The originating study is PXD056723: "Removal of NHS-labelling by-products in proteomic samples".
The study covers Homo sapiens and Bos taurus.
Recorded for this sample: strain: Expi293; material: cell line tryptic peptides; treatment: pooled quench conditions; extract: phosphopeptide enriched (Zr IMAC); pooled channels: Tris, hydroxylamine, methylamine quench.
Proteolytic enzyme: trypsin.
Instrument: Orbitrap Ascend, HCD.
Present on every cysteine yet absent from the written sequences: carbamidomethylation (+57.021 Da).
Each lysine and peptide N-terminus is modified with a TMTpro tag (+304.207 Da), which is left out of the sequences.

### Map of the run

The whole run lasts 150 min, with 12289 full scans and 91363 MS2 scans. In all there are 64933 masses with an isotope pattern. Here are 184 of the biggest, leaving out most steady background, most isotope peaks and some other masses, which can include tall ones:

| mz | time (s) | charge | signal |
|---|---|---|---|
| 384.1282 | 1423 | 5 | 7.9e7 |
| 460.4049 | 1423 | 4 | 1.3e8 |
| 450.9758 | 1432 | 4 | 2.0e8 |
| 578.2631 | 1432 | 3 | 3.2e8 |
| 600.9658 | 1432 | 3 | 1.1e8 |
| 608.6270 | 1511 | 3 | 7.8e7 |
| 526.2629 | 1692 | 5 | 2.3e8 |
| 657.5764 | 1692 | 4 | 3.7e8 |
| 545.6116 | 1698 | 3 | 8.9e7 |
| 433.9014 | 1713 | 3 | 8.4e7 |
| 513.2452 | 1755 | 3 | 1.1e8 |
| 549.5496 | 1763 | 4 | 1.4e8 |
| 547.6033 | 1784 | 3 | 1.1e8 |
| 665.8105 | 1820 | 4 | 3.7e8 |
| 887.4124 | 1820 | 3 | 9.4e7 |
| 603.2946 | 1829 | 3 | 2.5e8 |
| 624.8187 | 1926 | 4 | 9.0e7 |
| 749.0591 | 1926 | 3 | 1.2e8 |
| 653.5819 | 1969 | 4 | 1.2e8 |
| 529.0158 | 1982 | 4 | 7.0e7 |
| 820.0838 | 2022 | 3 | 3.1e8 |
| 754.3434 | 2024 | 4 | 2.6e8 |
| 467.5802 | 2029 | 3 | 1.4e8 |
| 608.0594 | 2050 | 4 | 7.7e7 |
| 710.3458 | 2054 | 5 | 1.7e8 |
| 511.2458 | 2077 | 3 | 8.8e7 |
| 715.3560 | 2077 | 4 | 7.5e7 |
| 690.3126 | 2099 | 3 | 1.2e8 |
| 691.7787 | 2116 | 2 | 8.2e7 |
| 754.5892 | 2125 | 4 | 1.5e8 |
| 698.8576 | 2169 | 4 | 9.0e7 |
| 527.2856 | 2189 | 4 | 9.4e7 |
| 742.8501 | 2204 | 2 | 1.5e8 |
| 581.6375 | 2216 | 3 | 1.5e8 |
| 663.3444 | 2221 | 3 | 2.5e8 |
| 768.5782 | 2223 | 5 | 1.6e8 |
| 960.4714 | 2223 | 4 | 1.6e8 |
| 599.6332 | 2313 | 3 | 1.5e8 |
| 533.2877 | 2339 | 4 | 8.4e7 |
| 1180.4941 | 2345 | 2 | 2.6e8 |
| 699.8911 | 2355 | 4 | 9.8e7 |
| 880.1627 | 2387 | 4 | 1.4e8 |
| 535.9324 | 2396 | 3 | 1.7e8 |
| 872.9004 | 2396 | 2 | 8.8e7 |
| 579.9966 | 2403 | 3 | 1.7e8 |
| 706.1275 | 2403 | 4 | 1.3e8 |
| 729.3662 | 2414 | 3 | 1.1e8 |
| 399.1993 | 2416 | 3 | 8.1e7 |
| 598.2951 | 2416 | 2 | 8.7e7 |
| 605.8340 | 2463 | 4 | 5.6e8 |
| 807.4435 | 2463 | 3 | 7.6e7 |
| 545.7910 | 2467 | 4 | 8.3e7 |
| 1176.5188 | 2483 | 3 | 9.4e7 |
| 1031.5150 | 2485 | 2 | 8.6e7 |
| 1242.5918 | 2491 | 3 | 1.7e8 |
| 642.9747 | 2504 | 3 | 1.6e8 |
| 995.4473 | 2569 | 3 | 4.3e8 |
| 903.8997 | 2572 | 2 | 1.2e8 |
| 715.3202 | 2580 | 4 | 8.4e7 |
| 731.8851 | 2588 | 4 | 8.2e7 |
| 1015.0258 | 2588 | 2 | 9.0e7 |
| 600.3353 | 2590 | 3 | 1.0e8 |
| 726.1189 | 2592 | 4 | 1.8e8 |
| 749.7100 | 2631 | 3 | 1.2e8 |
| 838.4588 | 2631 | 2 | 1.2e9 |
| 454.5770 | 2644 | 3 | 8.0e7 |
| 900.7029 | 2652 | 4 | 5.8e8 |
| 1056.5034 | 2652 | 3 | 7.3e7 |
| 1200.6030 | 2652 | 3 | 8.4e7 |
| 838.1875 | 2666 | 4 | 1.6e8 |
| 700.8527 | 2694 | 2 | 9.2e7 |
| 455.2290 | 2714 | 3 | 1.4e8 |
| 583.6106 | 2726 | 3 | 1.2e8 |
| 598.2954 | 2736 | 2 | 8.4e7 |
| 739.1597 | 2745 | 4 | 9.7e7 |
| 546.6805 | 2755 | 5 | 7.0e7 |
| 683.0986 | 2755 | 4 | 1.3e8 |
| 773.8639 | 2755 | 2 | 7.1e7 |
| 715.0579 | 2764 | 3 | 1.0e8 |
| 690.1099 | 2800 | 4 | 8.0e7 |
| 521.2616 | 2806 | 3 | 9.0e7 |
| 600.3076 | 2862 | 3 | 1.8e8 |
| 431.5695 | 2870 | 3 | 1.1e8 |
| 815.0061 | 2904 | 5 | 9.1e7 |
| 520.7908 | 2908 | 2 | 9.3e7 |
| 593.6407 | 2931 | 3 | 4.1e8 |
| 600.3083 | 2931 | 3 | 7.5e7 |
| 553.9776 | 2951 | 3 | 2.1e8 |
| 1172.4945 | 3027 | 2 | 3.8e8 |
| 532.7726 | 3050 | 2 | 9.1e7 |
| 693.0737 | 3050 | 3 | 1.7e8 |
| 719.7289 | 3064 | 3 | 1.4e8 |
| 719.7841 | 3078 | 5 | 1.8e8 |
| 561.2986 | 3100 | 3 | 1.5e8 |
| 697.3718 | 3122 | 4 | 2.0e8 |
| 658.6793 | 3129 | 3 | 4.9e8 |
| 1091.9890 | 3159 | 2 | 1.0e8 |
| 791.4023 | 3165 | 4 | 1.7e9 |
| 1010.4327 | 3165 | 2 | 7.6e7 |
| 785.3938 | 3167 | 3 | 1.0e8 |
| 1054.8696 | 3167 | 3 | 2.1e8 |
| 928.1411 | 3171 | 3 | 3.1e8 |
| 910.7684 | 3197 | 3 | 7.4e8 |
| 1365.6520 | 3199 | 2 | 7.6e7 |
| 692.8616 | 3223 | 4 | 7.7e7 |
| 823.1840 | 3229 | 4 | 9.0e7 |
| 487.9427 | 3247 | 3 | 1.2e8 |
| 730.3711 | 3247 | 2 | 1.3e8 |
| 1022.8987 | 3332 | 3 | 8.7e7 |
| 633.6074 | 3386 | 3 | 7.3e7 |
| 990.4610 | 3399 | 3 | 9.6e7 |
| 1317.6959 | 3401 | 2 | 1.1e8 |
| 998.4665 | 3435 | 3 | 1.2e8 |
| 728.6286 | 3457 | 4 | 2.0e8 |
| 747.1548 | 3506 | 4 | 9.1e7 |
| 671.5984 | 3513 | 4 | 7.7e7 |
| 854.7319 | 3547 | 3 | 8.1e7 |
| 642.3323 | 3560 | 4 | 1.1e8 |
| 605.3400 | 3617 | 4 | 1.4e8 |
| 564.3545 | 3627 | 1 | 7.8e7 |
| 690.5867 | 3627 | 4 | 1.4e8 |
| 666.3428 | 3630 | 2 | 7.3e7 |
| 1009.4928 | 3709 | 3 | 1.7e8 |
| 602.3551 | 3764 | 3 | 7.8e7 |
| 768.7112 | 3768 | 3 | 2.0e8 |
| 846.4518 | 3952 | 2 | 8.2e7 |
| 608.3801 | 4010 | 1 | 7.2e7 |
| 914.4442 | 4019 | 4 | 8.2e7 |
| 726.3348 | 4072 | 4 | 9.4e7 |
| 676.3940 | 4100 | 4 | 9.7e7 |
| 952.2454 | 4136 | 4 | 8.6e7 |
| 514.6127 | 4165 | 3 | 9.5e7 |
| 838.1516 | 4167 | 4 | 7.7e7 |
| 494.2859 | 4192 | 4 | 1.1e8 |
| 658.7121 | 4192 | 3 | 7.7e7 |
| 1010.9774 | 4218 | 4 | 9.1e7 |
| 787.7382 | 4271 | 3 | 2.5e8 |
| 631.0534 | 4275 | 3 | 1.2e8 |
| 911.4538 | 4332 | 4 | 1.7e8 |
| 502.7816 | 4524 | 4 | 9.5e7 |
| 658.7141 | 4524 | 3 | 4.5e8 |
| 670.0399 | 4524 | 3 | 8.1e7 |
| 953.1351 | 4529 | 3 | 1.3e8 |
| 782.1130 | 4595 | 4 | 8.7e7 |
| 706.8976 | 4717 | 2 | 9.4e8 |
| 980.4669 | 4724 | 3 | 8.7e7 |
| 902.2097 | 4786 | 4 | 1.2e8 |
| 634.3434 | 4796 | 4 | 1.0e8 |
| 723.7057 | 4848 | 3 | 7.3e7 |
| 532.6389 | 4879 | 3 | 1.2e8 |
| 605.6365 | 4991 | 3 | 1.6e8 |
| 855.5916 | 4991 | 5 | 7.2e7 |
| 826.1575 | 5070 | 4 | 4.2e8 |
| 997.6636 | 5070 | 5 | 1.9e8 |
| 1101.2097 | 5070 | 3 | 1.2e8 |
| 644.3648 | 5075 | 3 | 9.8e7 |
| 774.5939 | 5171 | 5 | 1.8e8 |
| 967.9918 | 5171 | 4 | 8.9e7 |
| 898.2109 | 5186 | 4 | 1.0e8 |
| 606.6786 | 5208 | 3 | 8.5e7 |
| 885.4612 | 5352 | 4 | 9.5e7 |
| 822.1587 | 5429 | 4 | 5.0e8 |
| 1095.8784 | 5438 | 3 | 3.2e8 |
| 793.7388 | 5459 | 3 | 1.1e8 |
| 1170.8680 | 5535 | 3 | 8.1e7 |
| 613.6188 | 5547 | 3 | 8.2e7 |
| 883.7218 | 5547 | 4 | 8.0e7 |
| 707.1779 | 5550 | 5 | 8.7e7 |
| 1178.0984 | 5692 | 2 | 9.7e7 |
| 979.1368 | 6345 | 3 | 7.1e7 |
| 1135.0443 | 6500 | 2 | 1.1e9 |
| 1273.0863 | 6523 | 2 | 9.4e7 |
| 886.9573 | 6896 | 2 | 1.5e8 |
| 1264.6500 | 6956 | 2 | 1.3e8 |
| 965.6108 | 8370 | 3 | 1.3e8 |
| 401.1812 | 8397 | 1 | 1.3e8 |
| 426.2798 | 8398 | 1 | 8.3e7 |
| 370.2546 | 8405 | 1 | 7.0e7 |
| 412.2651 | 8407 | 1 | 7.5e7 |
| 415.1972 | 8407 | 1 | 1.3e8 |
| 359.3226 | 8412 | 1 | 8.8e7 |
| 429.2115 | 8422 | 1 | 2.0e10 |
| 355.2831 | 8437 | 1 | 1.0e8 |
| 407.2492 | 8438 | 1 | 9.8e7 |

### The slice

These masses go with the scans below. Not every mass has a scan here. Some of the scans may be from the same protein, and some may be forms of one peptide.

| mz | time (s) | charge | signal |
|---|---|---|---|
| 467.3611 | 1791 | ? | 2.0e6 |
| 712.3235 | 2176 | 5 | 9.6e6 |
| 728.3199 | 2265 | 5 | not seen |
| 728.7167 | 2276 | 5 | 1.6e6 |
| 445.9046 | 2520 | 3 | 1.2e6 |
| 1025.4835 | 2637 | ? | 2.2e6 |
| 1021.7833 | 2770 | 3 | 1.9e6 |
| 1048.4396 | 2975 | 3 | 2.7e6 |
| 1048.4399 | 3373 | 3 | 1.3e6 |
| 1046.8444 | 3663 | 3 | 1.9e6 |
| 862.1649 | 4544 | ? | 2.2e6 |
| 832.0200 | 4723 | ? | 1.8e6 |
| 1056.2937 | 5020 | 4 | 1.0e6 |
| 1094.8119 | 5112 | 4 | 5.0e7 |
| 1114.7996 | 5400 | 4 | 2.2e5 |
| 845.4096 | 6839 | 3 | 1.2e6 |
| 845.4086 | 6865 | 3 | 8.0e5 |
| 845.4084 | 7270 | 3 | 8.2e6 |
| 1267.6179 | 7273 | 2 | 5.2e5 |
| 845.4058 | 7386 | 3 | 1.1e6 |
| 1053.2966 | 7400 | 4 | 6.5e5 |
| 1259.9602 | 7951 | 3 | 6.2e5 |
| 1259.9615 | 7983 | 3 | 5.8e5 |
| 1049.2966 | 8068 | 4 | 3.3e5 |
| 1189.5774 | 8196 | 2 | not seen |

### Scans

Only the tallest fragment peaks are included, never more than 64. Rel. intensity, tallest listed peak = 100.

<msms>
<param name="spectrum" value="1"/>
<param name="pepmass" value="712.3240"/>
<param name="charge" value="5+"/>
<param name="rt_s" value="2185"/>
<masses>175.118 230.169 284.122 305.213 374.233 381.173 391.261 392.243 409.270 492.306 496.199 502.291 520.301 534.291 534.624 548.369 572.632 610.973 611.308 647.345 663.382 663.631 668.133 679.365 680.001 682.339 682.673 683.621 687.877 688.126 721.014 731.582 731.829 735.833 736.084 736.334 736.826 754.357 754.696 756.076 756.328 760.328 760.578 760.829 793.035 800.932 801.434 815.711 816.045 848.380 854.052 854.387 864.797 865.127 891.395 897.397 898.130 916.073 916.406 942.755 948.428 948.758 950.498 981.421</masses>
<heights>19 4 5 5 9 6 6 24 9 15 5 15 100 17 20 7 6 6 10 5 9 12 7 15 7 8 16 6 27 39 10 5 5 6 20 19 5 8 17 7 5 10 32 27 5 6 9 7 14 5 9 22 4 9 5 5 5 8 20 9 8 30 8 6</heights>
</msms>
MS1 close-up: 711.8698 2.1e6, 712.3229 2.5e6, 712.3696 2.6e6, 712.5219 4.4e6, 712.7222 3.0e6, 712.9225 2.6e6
Likeliest peptide: SQPPGEDS[Phospho]DTDVDDDSRPPGRPAEVHLER [70%]; or SQPPGEDSDT[Phospho]DVDDDSRPPGRPAEVHLER [20%]
The peaks do not settle the modification site.
Annotation under the best match: 520.301 (b2), 392.243 (b1), 534.624 (y14^3+ iso1), 175.118 (y1), 754.696 (y20^3+ iso1), 534.291 (y14^3+), 682.673 (y18^3+ iso1), 502.291 (b2-H2O), 492.306 (a2), 679.365 (y12^2+), 611.308 (y16^3+ iso1), 801.434 (y14^2+ iso1), 682.339 (y18^3+), 950.498 (y8), 754.357 (y20^3+), 610.973 (y16^3+), 381.173 (internal PPGE), 572.632 (y15^3+), 800.932 (y14^2+), 305.213 (tag ion), 496.199 (internal PPGED), 284.122 (internal PGE), 647.345 (internal PAEVHL)

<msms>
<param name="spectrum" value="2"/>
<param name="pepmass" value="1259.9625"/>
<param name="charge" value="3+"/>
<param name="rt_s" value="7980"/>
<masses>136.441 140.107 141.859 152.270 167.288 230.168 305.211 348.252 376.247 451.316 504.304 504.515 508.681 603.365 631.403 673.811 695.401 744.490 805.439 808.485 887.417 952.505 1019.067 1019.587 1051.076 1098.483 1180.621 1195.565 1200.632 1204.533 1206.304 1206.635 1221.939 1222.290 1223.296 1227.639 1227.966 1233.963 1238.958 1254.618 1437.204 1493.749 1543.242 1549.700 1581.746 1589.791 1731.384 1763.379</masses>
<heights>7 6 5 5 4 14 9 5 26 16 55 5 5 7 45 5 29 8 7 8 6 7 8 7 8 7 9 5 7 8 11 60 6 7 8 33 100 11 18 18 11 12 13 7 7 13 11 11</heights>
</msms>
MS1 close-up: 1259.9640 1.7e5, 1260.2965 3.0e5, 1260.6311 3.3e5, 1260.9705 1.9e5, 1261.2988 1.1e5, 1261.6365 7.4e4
Likeliest peptide: AQPFGFIDS[Phospho]DTDAEEERIPATPVVIPM[Oxidation]K [40%]; or AQPFGFIDSDTDAEEERIPAT[Phospho]PVVIPM[Oxidation]K [35%]; or AQPFGFIDSDT[Phospho]DAEEERIPATPVVIPM[Oxidation]K [10%]
The peaks do not settle the modification site.
Annotation under the best match: 504.304 (b2), 631.403 (y3-CH4SO), 695.401 (y3), 376.247 (b1), 451.316 (y1), 1180.621 (b8), 305.211 (tag ion), 808.485 (y4), 744.490 (y4-CH4SO), 805.439 (b5), 952.505 (b6), 1581.746 (b26-H2O^2+), 348.252 (a1)

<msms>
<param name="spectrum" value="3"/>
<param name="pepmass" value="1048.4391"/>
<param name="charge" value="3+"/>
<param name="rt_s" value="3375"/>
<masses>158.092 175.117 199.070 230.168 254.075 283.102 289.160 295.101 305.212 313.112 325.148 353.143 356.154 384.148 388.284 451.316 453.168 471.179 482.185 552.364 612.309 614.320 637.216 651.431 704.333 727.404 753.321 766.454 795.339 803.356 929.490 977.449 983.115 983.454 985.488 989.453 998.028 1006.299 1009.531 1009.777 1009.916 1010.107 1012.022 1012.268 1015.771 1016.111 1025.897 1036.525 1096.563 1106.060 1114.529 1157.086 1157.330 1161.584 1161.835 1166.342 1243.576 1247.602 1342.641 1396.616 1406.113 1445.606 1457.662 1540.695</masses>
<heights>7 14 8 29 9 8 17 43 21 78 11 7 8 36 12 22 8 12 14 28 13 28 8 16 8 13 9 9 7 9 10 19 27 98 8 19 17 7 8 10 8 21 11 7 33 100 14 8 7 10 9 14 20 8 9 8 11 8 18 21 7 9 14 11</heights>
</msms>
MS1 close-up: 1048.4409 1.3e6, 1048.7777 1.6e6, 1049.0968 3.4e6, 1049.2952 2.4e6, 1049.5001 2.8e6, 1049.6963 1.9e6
Likeliest peptide: S[Phospho]QTTTERDSDT[Phospho]DVEEEELPVENR [55%]; or SQTTTERDS[Phospho]DT[Phospho]DVEEEELPVENR [20%]; or SQT[Phospho]TTERDSDT[Phospho]DVEEEELPVENR [5%]
The peaks do not settle the modification site.
Annotation under the best match: 614.320 (y5), 305.212 (tag ion), 1342.641 (y11), 289.160 (y2), 175.117 (y1), 1457.662 (y12), 727.404 (y6), 1243.576 (y10), 1540.695 (y13-H3PO4), 1114.529 (y9), 753.321 (b10^2+), 704.333 (b10-H3PO4^2+), 985.488 (y8), 158.092 (y1-NH3)

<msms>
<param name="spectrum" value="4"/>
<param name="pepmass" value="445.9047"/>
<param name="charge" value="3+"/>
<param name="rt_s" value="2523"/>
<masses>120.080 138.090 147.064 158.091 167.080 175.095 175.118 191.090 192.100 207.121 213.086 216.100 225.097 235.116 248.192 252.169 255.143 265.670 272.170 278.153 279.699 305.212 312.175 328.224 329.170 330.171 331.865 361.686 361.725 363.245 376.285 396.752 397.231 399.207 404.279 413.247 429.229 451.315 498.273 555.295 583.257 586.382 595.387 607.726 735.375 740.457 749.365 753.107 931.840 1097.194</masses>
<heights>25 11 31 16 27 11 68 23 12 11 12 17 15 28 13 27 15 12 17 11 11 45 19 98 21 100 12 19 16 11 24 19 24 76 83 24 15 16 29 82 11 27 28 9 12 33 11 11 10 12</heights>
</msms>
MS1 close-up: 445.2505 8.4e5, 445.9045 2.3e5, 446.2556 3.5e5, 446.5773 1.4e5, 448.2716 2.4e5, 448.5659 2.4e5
Likeliest peptide: VLS[Phospho]PGVSHR [99%]
Annotation: 404.279 (b1), 555.295 (y5), 399.207 (y3), 175.118 (y1), 305.212 (tag ion), 740.457 (b5-H3PO4), 498.273 (y4), 586.382 (b3-H3PO4), 376.285 (a1), 413.247 (precursor-H3PO4^3+), 312.175 (y2), 158.091 (y1-NH3), 278.153 (y5^2+)

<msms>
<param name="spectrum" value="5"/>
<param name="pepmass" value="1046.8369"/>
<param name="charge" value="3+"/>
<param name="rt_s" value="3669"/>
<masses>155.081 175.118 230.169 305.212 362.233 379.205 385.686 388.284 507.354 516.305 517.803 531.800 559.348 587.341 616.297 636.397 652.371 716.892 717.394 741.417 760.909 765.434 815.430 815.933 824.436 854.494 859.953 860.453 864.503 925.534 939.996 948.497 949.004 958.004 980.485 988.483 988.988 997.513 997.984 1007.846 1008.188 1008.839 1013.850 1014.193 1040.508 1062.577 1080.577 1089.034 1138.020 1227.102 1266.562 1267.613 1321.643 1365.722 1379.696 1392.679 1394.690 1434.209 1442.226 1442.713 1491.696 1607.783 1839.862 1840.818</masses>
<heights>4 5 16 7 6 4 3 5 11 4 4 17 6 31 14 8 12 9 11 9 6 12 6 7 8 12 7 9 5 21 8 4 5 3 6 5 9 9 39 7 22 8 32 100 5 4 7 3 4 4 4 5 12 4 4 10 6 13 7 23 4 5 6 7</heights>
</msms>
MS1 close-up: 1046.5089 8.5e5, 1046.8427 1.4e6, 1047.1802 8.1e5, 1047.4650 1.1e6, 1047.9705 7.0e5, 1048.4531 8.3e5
Likeliest peptide: GPGAPGLAHLQESQAGS[Phospho]DTDVEEGK [85%]; or GPGAPGLAHLQESQAGSDT[Phospho]DVEEGK [10%]
The peaks do not settle the modification site.
Annotation under the best match: 587.341 (b4), 925.534 (b8), 531.800 (b9^2+), 652.371 (b11^2+), 854.494 (b7), 717.394 (b12^2+ iso1), 716.892 (b12^2+), 860.453 (b15^2+ iso1), 741.417 (b6), 824.436 (b14^2+), 305.212 (tag ion), 815.933 (b14-H2O^2+ iso1), 859.953 (b15^2+), 980.485 (b18-H3PO4^2+), 559.348 (a4), 362.233 (b1), 815.430 (b14-H2O^2+), 379.205 (internal HLQ), 516.305 (b3)

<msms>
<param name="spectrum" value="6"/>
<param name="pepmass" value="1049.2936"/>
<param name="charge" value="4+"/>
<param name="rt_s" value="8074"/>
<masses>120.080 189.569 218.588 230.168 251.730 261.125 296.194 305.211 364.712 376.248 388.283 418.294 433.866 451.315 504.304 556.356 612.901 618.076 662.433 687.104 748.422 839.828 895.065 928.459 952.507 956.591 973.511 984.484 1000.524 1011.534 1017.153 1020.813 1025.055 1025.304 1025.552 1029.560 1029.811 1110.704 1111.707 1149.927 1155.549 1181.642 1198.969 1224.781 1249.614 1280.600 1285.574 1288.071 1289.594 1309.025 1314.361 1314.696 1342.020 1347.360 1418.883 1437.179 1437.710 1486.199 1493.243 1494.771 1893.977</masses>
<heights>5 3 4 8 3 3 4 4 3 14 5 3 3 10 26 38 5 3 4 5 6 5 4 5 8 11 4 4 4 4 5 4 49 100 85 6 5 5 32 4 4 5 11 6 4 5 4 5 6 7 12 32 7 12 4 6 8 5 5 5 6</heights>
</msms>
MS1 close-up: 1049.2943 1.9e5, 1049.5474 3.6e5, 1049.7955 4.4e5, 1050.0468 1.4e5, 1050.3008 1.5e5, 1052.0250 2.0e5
Likeliest peptide: AQPFGFIDS[Phospho]DTDAEEERIPATPVVIPMKK [50%]; or AQPFGFIDSDTDAEEERIPAT[Phospho]PVVIPMKK [20%]; or AQPFGFIDSDT[Phospho]DAEEERIPATPVVIPMKK [15%]
The peaks do not settle the modification site.
Annotation under the best match: 556.356 (y4^2+), 1111.707 (y4), 504.304 (b2), 376.248 (b1), 451.315 (y1), 952.507 (b6), 1224.781 (y5), 748.422 (b4), 1493.243 (b25-H3PO4^2+), 120.080 (imm F), 612.901 (y5^2+), 296.194 (internal PVV), 895.065 (y11^2+), 305.211 (tag ion), 662.433 (y6^2+)

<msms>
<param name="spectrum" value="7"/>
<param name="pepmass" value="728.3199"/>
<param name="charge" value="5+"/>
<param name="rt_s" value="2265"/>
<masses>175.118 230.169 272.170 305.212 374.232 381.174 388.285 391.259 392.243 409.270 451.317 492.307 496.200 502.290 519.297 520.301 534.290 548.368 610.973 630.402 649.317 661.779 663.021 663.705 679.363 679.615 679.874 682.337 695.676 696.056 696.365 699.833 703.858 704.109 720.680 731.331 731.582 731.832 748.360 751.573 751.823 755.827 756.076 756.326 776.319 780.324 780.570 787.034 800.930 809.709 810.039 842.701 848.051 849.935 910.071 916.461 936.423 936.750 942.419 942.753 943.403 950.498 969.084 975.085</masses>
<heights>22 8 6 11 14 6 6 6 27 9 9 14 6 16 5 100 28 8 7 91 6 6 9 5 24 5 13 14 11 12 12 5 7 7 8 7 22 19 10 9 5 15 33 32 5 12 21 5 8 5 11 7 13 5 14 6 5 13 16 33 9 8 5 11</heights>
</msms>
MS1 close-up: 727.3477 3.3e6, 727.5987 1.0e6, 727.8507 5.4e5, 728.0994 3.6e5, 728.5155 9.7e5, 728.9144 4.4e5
Likeliest peptide: SQPPGEDS[Phospho]DT[Phospho]DVDDDSRPPGRPAEVHLER [80%]; or SQPPGEDS[Phospho]DTDVDDDS[Phospho]RPPGRPAEVHLER [5%]
The peaks do not settle the modification site.
Annotation under the best match: 520.301 (b2), 534.290 (y14^3+), 392.243 (b1), 679.363 (y12^2+), 175.118 (y1), 502.290 (b2-H2O), 682.337 (y18^3+), 492.307 (a2), 305.212 (tag ion), 950.498 (y8), 720.680 (y19^3+), 800.930 (y14^2+), 610.973 (y16^3+), 381.174 (internal PPGE), 496.200 (internal PPGED), 649.317 (y17^3+), 849.935 (y15-NH3^2+)

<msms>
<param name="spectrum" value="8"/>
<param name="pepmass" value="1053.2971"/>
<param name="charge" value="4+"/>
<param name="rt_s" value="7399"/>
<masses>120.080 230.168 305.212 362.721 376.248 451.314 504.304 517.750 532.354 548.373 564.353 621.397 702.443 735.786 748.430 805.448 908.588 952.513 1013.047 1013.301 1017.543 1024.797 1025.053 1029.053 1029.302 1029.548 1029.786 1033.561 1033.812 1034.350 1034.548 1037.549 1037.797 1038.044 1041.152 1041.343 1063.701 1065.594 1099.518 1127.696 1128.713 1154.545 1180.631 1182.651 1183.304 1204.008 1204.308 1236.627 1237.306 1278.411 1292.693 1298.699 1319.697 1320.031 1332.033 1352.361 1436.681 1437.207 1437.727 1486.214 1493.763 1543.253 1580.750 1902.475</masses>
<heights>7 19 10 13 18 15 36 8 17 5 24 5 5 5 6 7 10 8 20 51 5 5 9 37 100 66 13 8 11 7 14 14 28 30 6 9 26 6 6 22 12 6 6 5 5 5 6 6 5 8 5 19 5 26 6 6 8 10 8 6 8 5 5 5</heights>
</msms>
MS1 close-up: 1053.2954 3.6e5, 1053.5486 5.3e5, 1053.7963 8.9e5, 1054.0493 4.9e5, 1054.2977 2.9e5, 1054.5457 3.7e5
Likeliest peptide: AQPFGFIDS[Phospho]DTDAEEERIPATPVVIPM[Oxidation]KK [50%]; or AQPFGFIDSDT[Phospho]DAEEERIPATPVVIPM[Oxidation]KK [25%]; or AQPFGFIDSDTDAEEERIPAT[Phospho]PVVIPM[Oxidation]KK [15%]
The peaks do not settle the modification site.
Annotation under the best match: 504.304 (b2), 1063.701 (y4-CH4SO), 564.353 (y4^2+), 1127.696 (y4), 376.248 (b1), 532.354 (y4-CH4SO^2+), 451.314 (y1), 305.212 (tag ion), 952.513 (b6), 1436.681 (b24-H3PO4^2+), 120.080 (imm F), 805.448 (b5), 1180.631 (b8), 1065.594 (b7), 1154.545 (b18-H3PO4^2+), 748.430 (b4), 1580.750 (b12-H3PO4)

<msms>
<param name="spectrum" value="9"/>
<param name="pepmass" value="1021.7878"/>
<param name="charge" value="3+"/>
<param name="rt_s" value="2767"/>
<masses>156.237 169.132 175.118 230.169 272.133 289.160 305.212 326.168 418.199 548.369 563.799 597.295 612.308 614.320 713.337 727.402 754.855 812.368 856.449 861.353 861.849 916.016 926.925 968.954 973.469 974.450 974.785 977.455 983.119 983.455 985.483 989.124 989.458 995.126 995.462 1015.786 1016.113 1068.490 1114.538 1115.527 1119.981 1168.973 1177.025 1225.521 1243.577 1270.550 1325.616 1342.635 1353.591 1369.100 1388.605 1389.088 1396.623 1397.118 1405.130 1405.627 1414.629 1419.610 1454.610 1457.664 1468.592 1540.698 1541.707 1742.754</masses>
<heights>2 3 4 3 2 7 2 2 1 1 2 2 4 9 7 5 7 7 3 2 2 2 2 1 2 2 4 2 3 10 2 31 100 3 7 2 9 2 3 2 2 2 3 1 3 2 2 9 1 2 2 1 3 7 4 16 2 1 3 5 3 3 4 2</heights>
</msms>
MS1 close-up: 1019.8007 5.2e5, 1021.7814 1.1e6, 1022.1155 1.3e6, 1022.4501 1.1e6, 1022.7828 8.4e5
Likeliest peptide: SQTTTERDSDT[Phospho]DVEEEELPVENR [95%]
Annotation: 989.458 (precursor-H3PO4^3+ iso1), 989.124 (precursor-H3PO4^3+), 614.320 (y5), 1016.113 (precursor-NH3^3+), 1342.635 (y11), 289.160 (y2), 812.368 (b12-H3PO4^2+), 713.337 (b10^2+), 754.855 (b11-H3PO4^2+), 1457.664 (y12), 727.402 (y6), 175.118 (y1), 612.308 (b8^2+), 1541.707 (y13-H3PO4 iso1), 1540.698 (y13-H3PO4), 1114.538 (y9), 856.449 (y7), 1243.577 (y10), 597.295 (y5-NH3), 861.849 (b12^2+ iso1), 1168.973 (b17^2+), 1015.786 (precursor-H2O^3+), 985.483 (y8), 1119.981 (b17-H3PO4^2+), 272.133 (y2-NH3), 861.353 (b12^2+), 326.168 (internal PVE), 305.212 (tag ion), 1742.754 (y15-H3PO4), 1325.616 (y11-NH3), 1225.521 (b18^2+), 418.199 (y3)

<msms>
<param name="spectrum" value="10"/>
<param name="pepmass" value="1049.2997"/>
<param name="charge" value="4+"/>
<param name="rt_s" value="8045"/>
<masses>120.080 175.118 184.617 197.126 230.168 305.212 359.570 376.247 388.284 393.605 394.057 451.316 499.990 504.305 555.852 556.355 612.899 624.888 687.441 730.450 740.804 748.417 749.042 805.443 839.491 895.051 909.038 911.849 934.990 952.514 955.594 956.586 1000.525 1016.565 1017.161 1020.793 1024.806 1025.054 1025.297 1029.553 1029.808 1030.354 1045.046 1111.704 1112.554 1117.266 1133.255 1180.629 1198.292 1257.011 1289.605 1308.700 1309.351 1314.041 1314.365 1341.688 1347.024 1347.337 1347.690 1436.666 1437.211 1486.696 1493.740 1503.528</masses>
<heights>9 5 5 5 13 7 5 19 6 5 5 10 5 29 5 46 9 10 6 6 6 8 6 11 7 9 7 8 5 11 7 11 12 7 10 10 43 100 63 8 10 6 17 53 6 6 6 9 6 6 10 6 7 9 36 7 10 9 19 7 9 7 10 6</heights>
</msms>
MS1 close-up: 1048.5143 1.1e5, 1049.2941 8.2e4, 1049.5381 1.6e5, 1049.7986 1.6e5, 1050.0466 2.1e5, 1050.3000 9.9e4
Likeliest peptide: AQPFGFIDS[Phospho]DTDAEEERIPATPVVIPMKK [50%]; or AQPFGFIDSDT[Phospho]DAEEERIPATPVVIPMKK [20%]; or AQPFGFIDSDTDAEEERIPAT[Phospho]PVVIPMKK [20%]
The peaks do not settle the modification site.
Annotation under the best match: 1025.054 (precursor-H3PO4^4+ iso1), 1025.297 (precursor-H3PO4^4+ iso2), 1111.704 (y4), 556.355 (y4^2+), 1024.806 (precursor-H3PO4^4+), 504.305 (b2), 376.247 (b1), 1045.046 (precursor-NH3^4+), 805.443 (b5), 952.514 (b6), 451.316 (y1), 120.080 (imm F), 612.899 (y5^2+), 895.051 (y11^2+), 1180.629 (b8), 748.417 (b4), 839.491 (y17^3+), 305.212 (tag ion)

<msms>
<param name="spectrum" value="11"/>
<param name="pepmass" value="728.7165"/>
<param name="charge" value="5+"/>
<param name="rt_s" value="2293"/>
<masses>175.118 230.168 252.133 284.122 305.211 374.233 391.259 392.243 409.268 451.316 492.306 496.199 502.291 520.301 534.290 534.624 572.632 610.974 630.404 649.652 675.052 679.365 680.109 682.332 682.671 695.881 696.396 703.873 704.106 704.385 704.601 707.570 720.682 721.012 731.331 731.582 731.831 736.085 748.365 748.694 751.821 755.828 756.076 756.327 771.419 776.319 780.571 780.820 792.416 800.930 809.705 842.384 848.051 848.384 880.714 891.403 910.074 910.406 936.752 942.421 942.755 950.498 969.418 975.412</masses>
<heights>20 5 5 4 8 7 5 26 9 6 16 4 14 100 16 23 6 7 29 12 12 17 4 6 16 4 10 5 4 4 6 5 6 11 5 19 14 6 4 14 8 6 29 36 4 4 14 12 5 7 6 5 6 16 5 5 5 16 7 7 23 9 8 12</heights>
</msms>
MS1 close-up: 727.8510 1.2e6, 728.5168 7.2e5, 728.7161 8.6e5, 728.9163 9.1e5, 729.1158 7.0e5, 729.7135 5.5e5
Likeliest peptide: SQPPGEDS[Phospho]DT[Phospho]DVDDDSRPPGRPAEVHLER picked at isotope +2 [80%]
Annotation: 520.301 (b2), 392.243 (b1), 534.624 (y14^3+ iso1), 175.118 (y1), 679.365 (y12^2+), 534.290 (y14^3+), 682.671 (y18^3+ iso1), 492.306 (a2), 502.291 (b2-H2O), 721.012 (y19^3+ iso1), 696.396 (b4-H2O), 950.498 (y8), 305.211 (tag ion), 610.974 (y16^3+), 800.930 (y14^2+), 572.632 (y15^3+), 682.332 (y18^3+), 720.682 (y19^3+), 252.133 (internal PPG), 792.416 (y14-NH3^2+), 496.199 (internal PPGED), 284.122 (internal PGE), 771.419 (b5)

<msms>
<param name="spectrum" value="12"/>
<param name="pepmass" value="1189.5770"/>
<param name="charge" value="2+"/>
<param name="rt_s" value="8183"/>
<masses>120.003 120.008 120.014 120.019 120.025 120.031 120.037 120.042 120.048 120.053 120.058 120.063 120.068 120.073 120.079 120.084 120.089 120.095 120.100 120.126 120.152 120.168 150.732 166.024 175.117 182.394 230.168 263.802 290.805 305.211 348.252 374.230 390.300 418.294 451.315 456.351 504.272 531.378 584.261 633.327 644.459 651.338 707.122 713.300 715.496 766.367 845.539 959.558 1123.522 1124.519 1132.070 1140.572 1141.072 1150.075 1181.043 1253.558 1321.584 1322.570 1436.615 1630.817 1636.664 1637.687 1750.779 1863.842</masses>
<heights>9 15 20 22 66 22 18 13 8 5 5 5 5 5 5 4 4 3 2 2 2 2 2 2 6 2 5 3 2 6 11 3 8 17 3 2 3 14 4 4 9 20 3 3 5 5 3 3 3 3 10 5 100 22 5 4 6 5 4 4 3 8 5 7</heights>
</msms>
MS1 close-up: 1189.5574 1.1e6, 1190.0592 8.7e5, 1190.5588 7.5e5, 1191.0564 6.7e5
Likeliest peptide: LLLAEDS[Phospho]EEEVDFLSER [90%]
Annotation: 651.338 (y5), 418.294 (b1), 531.378 (b2), 644.459 (b3), 390.300 (a1), 305.211 (tag ion), 1321.584 (y11-H3PO4), 175.117 (y1), 1140.572 (precursor-H3PO4^2+), 1181.043 (precursor-NH3^2+), 715.496 (b4), 120.079 (imm F), 766.367 (y6), 633.327 (y5-H2O), 1436.615 (y12-H3PO4), 504.272 (y4), 1124.519 (y9 iso1), 959.558 (b6), 1123.522 (y9)

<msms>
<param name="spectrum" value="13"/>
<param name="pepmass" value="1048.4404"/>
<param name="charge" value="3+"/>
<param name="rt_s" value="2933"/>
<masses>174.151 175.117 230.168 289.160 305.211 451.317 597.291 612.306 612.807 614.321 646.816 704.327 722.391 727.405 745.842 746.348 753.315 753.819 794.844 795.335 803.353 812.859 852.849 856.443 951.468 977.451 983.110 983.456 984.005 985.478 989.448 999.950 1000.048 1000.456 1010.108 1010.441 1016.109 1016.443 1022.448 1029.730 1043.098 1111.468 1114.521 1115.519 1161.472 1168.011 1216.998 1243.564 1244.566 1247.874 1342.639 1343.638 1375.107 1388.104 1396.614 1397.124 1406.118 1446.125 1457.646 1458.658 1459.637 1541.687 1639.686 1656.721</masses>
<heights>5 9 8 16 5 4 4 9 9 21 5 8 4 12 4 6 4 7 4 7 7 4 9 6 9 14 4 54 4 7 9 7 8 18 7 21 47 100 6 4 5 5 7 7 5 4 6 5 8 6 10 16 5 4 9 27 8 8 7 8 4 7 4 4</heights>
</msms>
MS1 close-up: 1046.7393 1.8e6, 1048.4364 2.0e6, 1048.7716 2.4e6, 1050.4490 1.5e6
Against scan 9, this peptide measures about 79.96 Da heavier. Recurring here: that scan's y5, y6, y7, y8, y9, y10, y11 and y12. Moved by the same mass, divided by the ion's charge: scan 9's b10^2+ to 753.315.
Likeliest peptide: SQTTTERDS[Phospho]DT[Phospho]DVEEEELPVENR [85%]; or S[Phospho]QTTTERDSDT[Phospho]DVEEEELPVENR [5%]; or SQTTT[Phospho]ERDSDT[Phospho]DVEEEELPVENR [5%]
The peaks do not settle the modification site.
Annotation under the best match: 614.321 (y5), 289.160 (y2), 1343.638 (y11 iso1), 727.405 (y6), 1342.639 (y11), 612.807 (b8^2+ iso1), 175.117 (y1), 612.306 (b8^2+), 704.327 (b10-H3PO4^2+), 1458.658 (y12 iso1), 1115.519 (y9 iso1), 1114.521 (y9), 985.478 (y8), 1457.646 (y12), 856.443 (y7), 305.211 (tag ion), 646.816 (b9-H3PO4^2+), 1243.564 (y10), 794.844 (b11-H3PO4^2+), 597.291 (y5-NH3), 753.315 (b10^2+), 722.391 (b4)

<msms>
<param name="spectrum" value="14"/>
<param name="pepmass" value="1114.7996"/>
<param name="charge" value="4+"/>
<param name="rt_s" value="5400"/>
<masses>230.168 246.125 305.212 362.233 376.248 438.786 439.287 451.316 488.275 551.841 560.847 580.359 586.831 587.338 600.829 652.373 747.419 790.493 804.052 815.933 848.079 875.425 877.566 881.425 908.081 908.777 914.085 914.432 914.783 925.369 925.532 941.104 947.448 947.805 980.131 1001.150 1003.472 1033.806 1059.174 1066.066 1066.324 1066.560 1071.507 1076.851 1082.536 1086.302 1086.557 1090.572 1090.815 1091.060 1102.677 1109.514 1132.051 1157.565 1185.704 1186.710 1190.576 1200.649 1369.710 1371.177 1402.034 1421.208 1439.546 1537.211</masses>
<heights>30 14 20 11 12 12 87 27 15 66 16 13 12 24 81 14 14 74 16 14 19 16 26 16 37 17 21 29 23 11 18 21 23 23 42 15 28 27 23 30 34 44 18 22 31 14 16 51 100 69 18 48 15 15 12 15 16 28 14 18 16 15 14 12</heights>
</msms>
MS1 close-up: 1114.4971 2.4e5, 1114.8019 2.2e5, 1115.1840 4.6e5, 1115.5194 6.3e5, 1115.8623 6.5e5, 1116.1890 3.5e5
Likeliest peptide: GPGAPGLAHLQES[Phospho]QAGS[Phospho]DTDVEEGKAPQAVPLEK [35%]; or GPGAPGLAHLQES[Phospho]QAGSDT[Phospho]DVEEGKAPQAVPLEK [15%]; or GPGAPGLAHLQESQAGS[Phospho]DT[Phospho]DVEEGKAPQAVPLEK [10%]
The peaks do not settle the modification site.
Annotation under the best match: 790.493 (y4), 451.316 (y1), 587.338 (b4), 305.212 (tag ion), 925.532 (b8), 1186.710 (y8 iso1), 652.373 (b11^2+), 580.359 (y2), 1185.704 (y8), 362.233 (b1)

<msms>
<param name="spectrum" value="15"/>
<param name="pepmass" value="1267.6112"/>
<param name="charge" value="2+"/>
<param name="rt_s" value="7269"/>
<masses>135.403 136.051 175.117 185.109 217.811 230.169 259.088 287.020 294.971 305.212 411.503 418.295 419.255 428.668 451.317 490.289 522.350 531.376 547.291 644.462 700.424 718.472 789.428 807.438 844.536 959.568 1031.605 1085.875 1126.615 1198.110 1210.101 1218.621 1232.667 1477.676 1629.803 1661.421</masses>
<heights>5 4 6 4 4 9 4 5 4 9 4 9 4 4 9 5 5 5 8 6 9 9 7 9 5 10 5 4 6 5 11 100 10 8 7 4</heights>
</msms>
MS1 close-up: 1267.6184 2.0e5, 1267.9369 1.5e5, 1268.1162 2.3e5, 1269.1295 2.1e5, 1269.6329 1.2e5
Relative to scan 12, this peptide measures about 156.07 Da heavier. The peaks in common include that scan's b1, b2, b3, b6 and y1.
Likeliest peptide: LLLAEDS[Phospho]EEEVDFLSERR [90%]
Annotation: 1218.621 (precursor-H3PO4^2+), 959.568 (b6), 807.438 (y6), 305.212 (tag ion), 418.295 (b1), 1477.676 (y12-H3PO4), 547.291 (y4), 1629.803 (b12-H3PO4), 789.428 (y6-H2O), 644.462 (b3), 175.117 (y1), 531.376 (b2), 844.536 (b5), 259.088 (internal EE)

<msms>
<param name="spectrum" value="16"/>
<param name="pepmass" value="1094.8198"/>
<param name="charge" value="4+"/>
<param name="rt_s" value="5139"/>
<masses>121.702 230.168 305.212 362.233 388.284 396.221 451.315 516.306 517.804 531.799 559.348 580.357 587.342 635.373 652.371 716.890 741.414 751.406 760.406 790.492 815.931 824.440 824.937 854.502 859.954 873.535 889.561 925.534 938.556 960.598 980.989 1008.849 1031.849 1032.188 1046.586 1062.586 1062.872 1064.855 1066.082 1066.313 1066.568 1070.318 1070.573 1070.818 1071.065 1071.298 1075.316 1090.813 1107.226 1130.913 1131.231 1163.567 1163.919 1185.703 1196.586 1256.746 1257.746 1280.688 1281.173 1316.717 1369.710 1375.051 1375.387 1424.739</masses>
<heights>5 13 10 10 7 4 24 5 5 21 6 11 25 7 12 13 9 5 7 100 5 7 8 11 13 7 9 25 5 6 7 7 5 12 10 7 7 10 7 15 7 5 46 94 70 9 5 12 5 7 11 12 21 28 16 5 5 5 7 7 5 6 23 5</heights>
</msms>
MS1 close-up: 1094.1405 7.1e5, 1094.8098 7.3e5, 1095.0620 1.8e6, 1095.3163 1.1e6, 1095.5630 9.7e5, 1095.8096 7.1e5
Compared with scan 5, this peptide measures about 1237.76 Da heavier. The peaks in common include scan 5's b6, b7, b8, b9^2+, b11^2+, b12^2+, b14^2+ and b15^2+.
Likeliest peptide: GPGAPGLAHLQESQAGS[Phospho]DTDVEEGKAPQAVPLEK [60%]; or GPGAPGLAHLQESQAGSDT[Phospho]DVEEGKAPQAVPLEK [40%]
The peaks do not settle the modification site.
Annotation under the best match: 790.492 (y4), 1185.703 (y8), 925.534 (b8), 587.342 (b4), 451.315 (y1), 531.799 (b9^2+), 716.890 (b12^2+), 859.954 (b15^2+), 652.371 (b11^2+), 580.357 (y2), 854.502 (b7), 362.233 (b1), 305.212 (tag ion), 741.414 (b6), 889.561 (y5), 824.937 (b14^2+ iso1), 824.440 (b14^2+), 760.406 (b13^2+), 1062.586 (b9), 873.535 (y11^2+), 960.598 (y6), 559.348 (a4), 1257.746 (y9 iso1), 1280.688 (y19-H3PO4^2+), 1256.746 (y9), 516.306 (b3), 751.406 (b13-H2O^2+), 1070.318 (precursor-H3PO4^4+), 396.221 (internal PQAV)

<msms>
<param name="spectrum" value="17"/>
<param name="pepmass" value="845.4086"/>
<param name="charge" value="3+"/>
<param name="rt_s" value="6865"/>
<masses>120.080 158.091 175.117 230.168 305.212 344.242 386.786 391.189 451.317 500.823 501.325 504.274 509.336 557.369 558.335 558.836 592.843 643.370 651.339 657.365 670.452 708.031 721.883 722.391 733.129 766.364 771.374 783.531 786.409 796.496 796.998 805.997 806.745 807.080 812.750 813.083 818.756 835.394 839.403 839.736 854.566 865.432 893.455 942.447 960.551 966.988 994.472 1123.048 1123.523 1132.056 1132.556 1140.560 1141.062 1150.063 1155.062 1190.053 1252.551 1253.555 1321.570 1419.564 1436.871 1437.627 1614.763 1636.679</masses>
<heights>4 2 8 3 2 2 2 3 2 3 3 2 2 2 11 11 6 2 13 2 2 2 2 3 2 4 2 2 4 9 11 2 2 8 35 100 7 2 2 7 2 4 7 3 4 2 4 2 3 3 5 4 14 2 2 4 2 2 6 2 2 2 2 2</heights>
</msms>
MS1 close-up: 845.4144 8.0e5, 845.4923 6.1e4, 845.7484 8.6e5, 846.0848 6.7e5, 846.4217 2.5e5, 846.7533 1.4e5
Relative to scan 12, this peptide measures about 156.06 Da heavier. Recurring here: scan 12's y1, y4, y5, y6 and y9.
Likeliest peptide: RLLLAEDS[Phospho]EEEVDFLSER [99%]
Annotation: 813.083 (precursor-H3PO4^3+ iso1), 812.750 (precursor-H3PO4^3+), 651.339 (y5), 558.836 (b7^2+ iso1), 558.335 (b7^2+), 175.117 (y1), 839.736 (precursor-NH3^3+), 893.455 (b13-H3PO4^2+), 592.843 (b8-H3PO4^2+), 1321.570 (y11-H3PO4), 766.364 (y6), 994.472 (y8), 865.432 (y7), 120.080 (imm F), 786.409 (b11-H3PO4^2+), 1123.523 (y9), 722.391 (b10-H3PO4^2+ iso1), 391.189 (y3), 501.325 (b6^2+ iso1), 500.823 (b6^2+), 942.447 (b13^2+), 557.369 (b2-NH3), 839.403 (precursor-H2O^3+), 158.091 (y1-NH3), 657.365 (b9-H3PO4^2+), 721.883 (b10-H3PO4^2+), 1253.555 (y10 iso1), 1252.551 (y10), 670.452 (b3-NH3), 783.531 (b4-NH3), 305.212 (tag ion), 344.242 (b3^2+), 504.274 (y4), 1636.679 (y14-H3PO4), 966.988 (b14-H3PO4^2+), 1419.564 (y11), 854.566 (b5-NH3), 835.394 (b11^2+)

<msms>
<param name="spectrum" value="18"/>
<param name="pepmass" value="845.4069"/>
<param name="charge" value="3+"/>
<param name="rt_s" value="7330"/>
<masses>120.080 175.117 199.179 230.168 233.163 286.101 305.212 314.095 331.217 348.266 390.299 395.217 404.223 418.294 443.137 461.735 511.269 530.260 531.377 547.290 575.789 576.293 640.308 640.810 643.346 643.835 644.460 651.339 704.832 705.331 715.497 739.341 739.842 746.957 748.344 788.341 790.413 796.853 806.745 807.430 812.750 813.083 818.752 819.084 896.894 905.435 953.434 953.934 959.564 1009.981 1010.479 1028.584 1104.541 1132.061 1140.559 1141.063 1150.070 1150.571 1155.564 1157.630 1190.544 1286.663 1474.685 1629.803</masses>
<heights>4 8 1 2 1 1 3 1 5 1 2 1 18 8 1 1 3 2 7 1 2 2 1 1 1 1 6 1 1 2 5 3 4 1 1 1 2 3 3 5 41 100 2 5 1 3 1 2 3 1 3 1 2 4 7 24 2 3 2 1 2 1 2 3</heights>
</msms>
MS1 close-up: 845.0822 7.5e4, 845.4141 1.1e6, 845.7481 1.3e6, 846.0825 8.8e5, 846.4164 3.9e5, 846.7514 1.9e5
Same neutral mass as scan 15, in a different charge state. The peaks in common include that scan's b1, b2, b3, b6, y1 and y4.
Likeliest peptide: LLLAEDS[Phospho]EEEVDFLSERR [99%]
Annotation: 813.083 (precursor-H3PO4^3+ iso1), 812.750 (precursor-H3PO4^3+), 404.223 (y6^2+), 418.294 (b1), 175.117 (y1), 531.377 (b2), 644.460 (b3), 715.497 (b4), 331.217 (y2), 739.842 (y12-H3PO4^2+ iso1), 120.080 (imm F), 739.341 (y12-H3PO4^2+), 511.269 (y8^2+), 959.564 (b6), 1629.803 (b12-H3PO4), 1150.571 (y9), 905.435 (y7-NH3), 796.853 (y13-H3PO4^2+), 305.212 (tag ion), 953.934 (y16-H3PO4^2+ iso1), 576.293 (y9^2+ iso1), 790.413 (y6-NH3), 530.260 (y4-NH3), 390.299 (a1), 575.789 (y9^2+), 705.331 (y11^2+ iso1), 640.810 (y10^2+ iso1), 1028.584 (b7-H3PO4), 547.290 (y4), 640.308 (y10^2+), 1157.630 (b8-H3PO4), 704.832 (y11^2+), 461.735 (y7^2+), 1009.981 (y17-H3PO4^2+), 1286.663 (b9-H3PO4), 953.434 (y16-H3PO4^2+), 896.894 (y15-H3PO4^2+), 643.346 (y5-NH3), 395.217 (y6-H2O^2+)

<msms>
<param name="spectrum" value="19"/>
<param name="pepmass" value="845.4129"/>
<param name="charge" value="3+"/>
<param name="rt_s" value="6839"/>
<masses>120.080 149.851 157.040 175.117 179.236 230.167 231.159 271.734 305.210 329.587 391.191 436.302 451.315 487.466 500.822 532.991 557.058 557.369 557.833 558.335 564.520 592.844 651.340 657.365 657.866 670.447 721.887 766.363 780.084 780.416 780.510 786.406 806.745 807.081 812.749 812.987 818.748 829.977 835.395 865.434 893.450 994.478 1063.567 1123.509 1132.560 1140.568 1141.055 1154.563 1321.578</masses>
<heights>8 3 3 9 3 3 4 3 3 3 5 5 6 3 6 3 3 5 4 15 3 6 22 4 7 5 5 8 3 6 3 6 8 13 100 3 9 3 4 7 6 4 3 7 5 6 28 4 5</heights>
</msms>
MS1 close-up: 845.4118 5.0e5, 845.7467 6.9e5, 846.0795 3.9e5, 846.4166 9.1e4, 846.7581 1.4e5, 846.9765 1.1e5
The same precursor as scan 17 and at about the same time. Shared peaks include scan 17's b11^2+, y1, y3, y5, y6, y7, y8 and y9.
Likeliest peptide: RLLLAEDS[Phospho]EEEVDFLSER [99%]
Annotation: 812.749 (precursor-H3PO4^3+), 651.340 (y5), 558.335 (b7^2+), 175.117 (y1), 120.080 (imm F), 766.363 (y6), 657.866 (b9-H3PO4^2+ iso1), 1123.509 (y9), 865.434 (y7), 500.822 (b6^2+), 893.450 (b13-H3PO4^2+), 786.406 (b11-H3PO4^2+), 592.844 (b8-H3PO4^2+), 670.447 (b3-NH3), 1321.578 (y11-H3PO4), 436.302 (b5^2+), 391.191 (y3), 557.369 (b2-NH3), 721.887 (b10-H3PO4^2+), 657.365 (b9-H3PO4^2+), 231.159 (b1^2+), 835.395 (b11^2+), 994.478 (y8), 305.210 (tag ion)

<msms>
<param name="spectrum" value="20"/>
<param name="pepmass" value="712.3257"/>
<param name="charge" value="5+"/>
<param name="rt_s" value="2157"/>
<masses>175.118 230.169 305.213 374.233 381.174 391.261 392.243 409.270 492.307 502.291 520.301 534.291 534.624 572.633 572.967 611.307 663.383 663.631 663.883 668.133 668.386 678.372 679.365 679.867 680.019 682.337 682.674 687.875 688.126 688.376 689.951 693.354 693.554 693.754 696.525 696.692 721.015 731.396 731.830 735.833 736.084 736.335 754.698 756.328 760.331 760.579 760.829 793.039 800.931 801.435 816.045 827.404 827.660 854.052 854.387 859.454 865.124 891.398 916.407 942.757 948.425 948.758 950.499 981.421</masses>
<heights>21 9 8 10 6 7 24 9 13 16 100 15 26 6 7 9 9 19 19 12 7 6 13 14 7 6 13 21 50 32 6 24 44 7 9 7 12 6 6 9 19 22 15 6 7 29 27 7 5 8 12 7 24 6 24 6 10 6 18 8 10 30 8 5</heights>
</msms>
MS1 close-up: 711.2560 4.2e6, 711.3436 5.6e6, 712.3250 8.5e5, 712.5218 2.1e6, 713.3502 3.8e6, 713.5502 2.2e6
Likeliest peptide: SQPPGEDS[Phospho]DTDVDDDSRPPGRPAEVHLER [70%]; or SQPPGEDSDT[Phospho]DVDDDSRPPGRPAEVHLER [15%]
The peaks do not settle the modification site.
Annotation under the best match: 520.301 (b2), 534.624 (y14^3+ iso1), 392.243 (b1), 175.118 (y1), 502.291 (b2-H2O), 534.291 (y14^3+), 679.867 (y12^2+ iso1), 492.307 (a2), 682.674 (y18^3+ iso1), 679.365 (y12^2+), 950.499 (y8), 801.435 (y14^2+ iso1), 305.213 (tag ion), 572.967 (y15^3+ iso1), 682.337 (y18^3+), 381.174 (internal PPGE), 572.633 (y15^3+), 800.931 (y14^2+)

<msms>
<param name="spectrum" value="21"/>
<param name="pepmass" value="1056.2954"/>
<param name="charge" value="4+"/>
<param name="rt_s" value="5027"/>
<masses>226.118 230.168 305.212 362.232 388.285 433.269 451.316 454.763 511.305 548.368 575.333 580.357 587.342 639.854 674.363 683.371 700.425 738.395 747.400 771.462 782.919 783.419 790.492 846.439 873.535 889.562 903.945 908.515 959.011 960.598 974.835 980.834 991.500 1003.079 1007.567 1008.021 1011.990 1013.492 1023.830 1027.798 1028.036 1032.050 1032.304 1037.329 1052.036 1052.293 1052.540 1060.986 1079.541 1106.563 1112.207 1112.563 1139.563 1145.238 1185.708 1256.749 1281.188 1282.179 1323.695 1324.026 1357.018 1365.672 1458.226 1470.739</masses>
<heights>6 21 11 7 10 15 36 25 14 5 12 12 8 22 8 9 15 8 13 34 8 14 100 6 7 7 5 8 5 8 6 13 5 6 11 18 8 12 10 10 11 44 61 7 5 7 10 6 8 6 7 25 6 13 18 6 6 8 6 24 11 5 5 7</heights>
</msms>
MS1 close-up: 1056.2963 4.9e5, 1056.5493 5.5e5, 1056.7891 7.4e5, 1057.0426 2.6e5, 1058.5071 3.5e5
Likeliest peptide: GAPGLAHLQESQAGS[Phospho]DTDVEEGKAPQAVPLEK [60%]; or GAPGLAHLQESQAGSDT[Phospho]DVEEGKAPQAVPLEK [35%]
The peaks do not settle the modification site.
Annotation under the best match: 790.492 (y4), 451.316 (y1), 771.462 (b6), 454.763 (b7^2+), 639.854 (b10^2+), 1185.708 (y8), 433.269 (b2), 700.425 (b5), 511.305 (b8^2+), 783.419 (b13^2+ iso1), 747.400 (b12^2+), 575.333 (b9^2+), 580.357 (y2), 305.212 (tag ion), 1052.540 (precursor-NH3^4+ iso2), 683.371 (b11^2+), 908.515 (b7), 674.363 (b11-H2O^2+), 738.395 (b12-H2O^2+), 960.598 (y6), 782.919 (b13^2+), 587.342 (b4), 889.562 (y5), 1052.293 (precursor-NH3^4+ iso1), 362.232 (b1), 873.535 (y11^2+), 1256.749 (y9), 226.118 (internal PQ), 1052.036 (precursor-NH3^4+)

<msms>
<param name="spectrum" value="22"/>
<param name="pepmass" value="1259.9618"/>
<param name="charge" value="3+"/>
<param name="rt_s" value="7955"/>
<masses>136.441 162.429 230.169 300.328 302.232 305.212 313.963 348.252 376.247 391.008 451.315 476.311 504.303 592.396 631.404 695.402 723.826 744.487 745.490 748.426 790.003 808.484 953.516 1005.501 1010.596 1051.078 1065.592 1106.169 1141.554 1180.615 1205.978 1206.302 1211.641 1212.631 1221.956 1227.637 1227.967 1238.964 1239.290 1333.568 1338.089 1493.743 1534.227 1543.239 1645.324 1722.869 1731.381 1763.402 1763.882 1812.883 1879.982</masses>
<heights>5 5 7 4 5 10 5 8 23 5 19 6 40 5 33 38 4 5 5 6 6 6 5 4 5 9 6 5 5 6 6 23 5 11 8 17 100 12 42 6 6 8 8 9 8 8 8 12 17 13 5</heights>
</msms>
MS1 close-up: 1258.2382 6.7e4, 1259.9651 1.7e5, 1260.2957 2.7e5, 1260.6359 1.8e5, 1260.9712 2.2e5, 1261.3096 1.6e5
Likeliest peptide: AQPFGFIDS[Phospho]DTDAEEERIPATPVVIPM[Oxidation]K [45%]; or AQPFGFIDSDTDAEEERIPAT[Phospho]PVVIPM[Oxidation]K [30%]; or AQPFGFIDSDT[Phospho]DAEEERIPATPVVIPM[Oxidation]K [15%]
The peaks do not settle the modification site.
Annotation under the best match: 504.303 (b2), 695.402 (y3), 631.404 (y3-CH4SO), 376.247 (b1), 451.315 (y1), 305.212 (tag ion), 348.252 (a1), 1180.615 (b8), 748.426 (b4), 808.484 (y4), 1065.592 (b7), 1338.089 (b21^2+), 476.311 (a2), 744.487 (y4-CH4SO)

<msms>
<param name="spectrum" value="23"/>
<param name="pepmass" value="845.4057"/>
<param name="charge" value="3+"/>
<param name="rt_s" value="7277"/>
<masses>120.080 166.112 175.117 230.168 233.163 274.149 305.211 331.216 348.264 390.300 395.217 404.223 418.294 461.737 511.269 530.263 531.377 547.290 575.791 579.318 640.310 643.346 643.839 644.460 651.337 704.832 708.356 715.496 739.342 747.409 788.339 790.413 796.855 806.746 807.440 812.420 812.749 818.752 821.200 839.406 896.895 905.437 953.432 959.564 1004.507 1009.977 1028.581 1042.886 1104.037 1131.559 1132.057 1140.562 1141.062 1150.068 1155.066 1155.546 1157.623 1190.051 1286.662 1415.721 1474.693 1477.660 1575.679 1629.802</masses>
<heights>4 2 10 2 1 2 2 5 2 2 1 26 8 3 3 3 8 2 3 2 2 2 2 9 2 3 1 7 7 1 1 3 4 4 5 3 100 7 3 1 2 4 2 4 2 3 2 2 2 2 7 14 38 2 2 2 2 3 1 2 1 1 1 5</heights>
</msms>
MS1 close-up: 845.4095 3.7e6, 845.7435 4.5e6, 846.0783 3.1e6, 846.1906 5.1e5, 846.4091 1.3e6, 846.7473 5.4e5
Same precursor as scan 18. The peaks in common include that scan's y2, y4, y6^2+, y7^2+, y8^2+, y9^2+, y10^2+ and y11^2+.
Likeliest peptide: LLLAEDS[Phospho]EEEVDFLSERR [99%]
Annotation: 812.749 (precursor-H3PO4^3+), 404.223 (y6^2+), 175.117 (y1), 644.460 (b3), 418.294 (b1), 531.377 (b2), 739.342 (y12-H3PO4^2+), 715.496 (b4), 807.440 (y6), 1629.802 (b12-H3PO4), 331.216 (y2), 120.080 (imm F), 905.437 (y7-NH3), 796.855 (y13-H3PO4^2+), 959.564 (b6), 530.263 (y4-NH3), 1009.977 (y17-H3PO4^2+), 461.737 (y7^2+), 704.832 (y11^2+), 790.413 (y6-NH3), 575.791 (y9^2+), 511.269 (y8^2+), 1004.507 (y8-NH3), 1028.581 (b7-H3PO4), 390.300 (a1), 1131.559 (b17-H3PO4^2+), 166.112 (y2^2+), 896.895 (y15-H3PO4^2+), 305.211 (tag ion), 640.310 (y10^2+), 953.432 (y16-H3PO4^2+), 1157.623 (b8-H3PO4), 643.346 (y5-NH3), 547.290 (y4), 274.149 (y4^2+), 1415.721 (b10-H3PO4), 1286.662 (b9-H3PO4), 839.406 (precursor-H2O^3+), 395.217 (y6-H2O^2+)

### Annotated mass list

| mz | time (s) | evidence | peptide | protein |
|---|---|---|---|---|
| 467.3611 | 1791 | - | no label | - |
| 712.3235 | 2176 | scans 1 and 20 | SQPPGEDS[Phospho]DTDVDDDSRPPGRPAEVHLER (site uncertain) | MDC1 |
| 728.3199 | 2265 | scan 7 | SQPPGEDS[Phospho]DT[Phospho]DVDDDSRPPGRPAEVHLER (site uncertain) | MDC1 |
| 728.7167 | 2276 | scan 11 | SQPPGEDS[Phospho]DT[Phospho]DVDDDSRPPGRPAEVHLER picked at isotope +2 (uncertain) | MDC1, if the peptide is right |
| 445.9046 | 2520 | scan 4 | VLS[Phospho]PGVSHR | MDC1 |
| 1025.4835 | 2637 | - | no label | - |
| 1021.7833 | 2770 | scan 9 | SQTTTERDSDT[Phospho]DVEEEELPVENR | MDC1 |
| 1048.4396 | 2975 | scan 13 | SQTTTERDS[Phospho]DT[Phospho]DVEEEELPVENR (site uncertain) | MDC1 |
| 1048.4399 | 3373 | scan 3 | S[Phospho]QTTTERDSDT[Phospho]DVEEEELPVENR (uncertain) | MDC1, if the peptide is right |
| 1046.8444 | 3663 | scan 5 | GPGAPGLAHLQESQAGS[Phospho]DTDVEEGK (site uncertain) | MDC1 |
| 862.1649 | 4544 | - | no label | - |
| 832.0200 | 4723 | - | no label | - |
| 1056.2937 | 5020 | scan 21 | GAPGLAHLQESQAGS[Phospho]DTDVEEGKAPQAVPLEK (site uncertain) | MDC1 |
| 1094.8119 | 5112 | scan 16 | GPGAPGLAHLQESQAGS[Phospho]DTDVEEGKAPQAVPLEK (site uncertain) | MDC1 |
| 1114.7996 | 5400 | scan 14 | GPGAPGLAHLQES[Phospho]QAGS[Phospho]DTDVEEGKAPQAVPLEK (only a guess) | MDC1, if the peptide is right |
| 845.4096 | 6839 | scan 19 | RLLLAEDS[Phospho]EEEVDFLSER | MDC1 |
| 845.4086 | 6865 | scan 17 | RLLLAEDS[Phospho]EEEVDFLSER | MDC1 |
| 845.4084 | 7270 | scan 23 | LLLAEDS[Phospho]EEEVDFLSERR | MDC1 |
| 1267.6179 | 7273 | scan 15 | LLLAEDS[Phospho]EEEVDFLSERR | MDC1 |
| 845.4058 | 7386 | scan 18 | LLLAEDS[Phospho]EEEVDFLSERR | MDC1 |
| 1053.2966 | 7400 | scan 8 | AQPFGFIDS[Phospho]DTDAEEERIPATPVVIPM[Oxidation]KK (site uncertain) | MDC1 |
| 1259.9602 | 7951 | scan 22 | AQPFGFIDS[Phospho]DTDAEEERIPATPVVIPM[Oxidation]K (site uncertain) | MDC1 |
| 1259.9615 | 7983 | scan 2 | AQPFGFIDS[Phospho]DTDAEEERIPATPVVIPM[Oxidation]K (site uncertain) | MDC1 |
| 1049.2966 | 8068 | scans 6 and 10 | AQPFGFIDS[Phospho]DTDAEEERIPATPVVIPMKK (site uncertain) | MDC1 |
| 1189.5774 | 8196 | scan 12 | LLLAEDS[Phospho]EEEVDFLSER | MDC1 |

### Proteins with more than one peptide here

- Scans 1, 2, 4, 5, 6, 7, 8, 9, 10, 12, 13, 15, 16, 17, 18, 19, 20, 21, 22 and 23: 11 peptides of Mediator of DNA damage checkpoint protein 1 (MDC1, Q14676). These scans cover residues 106-114, 161-179, 292-349, 360-393 and 445-467 of its 2089 residues. Scans 3, 11 and 14 may belong here too.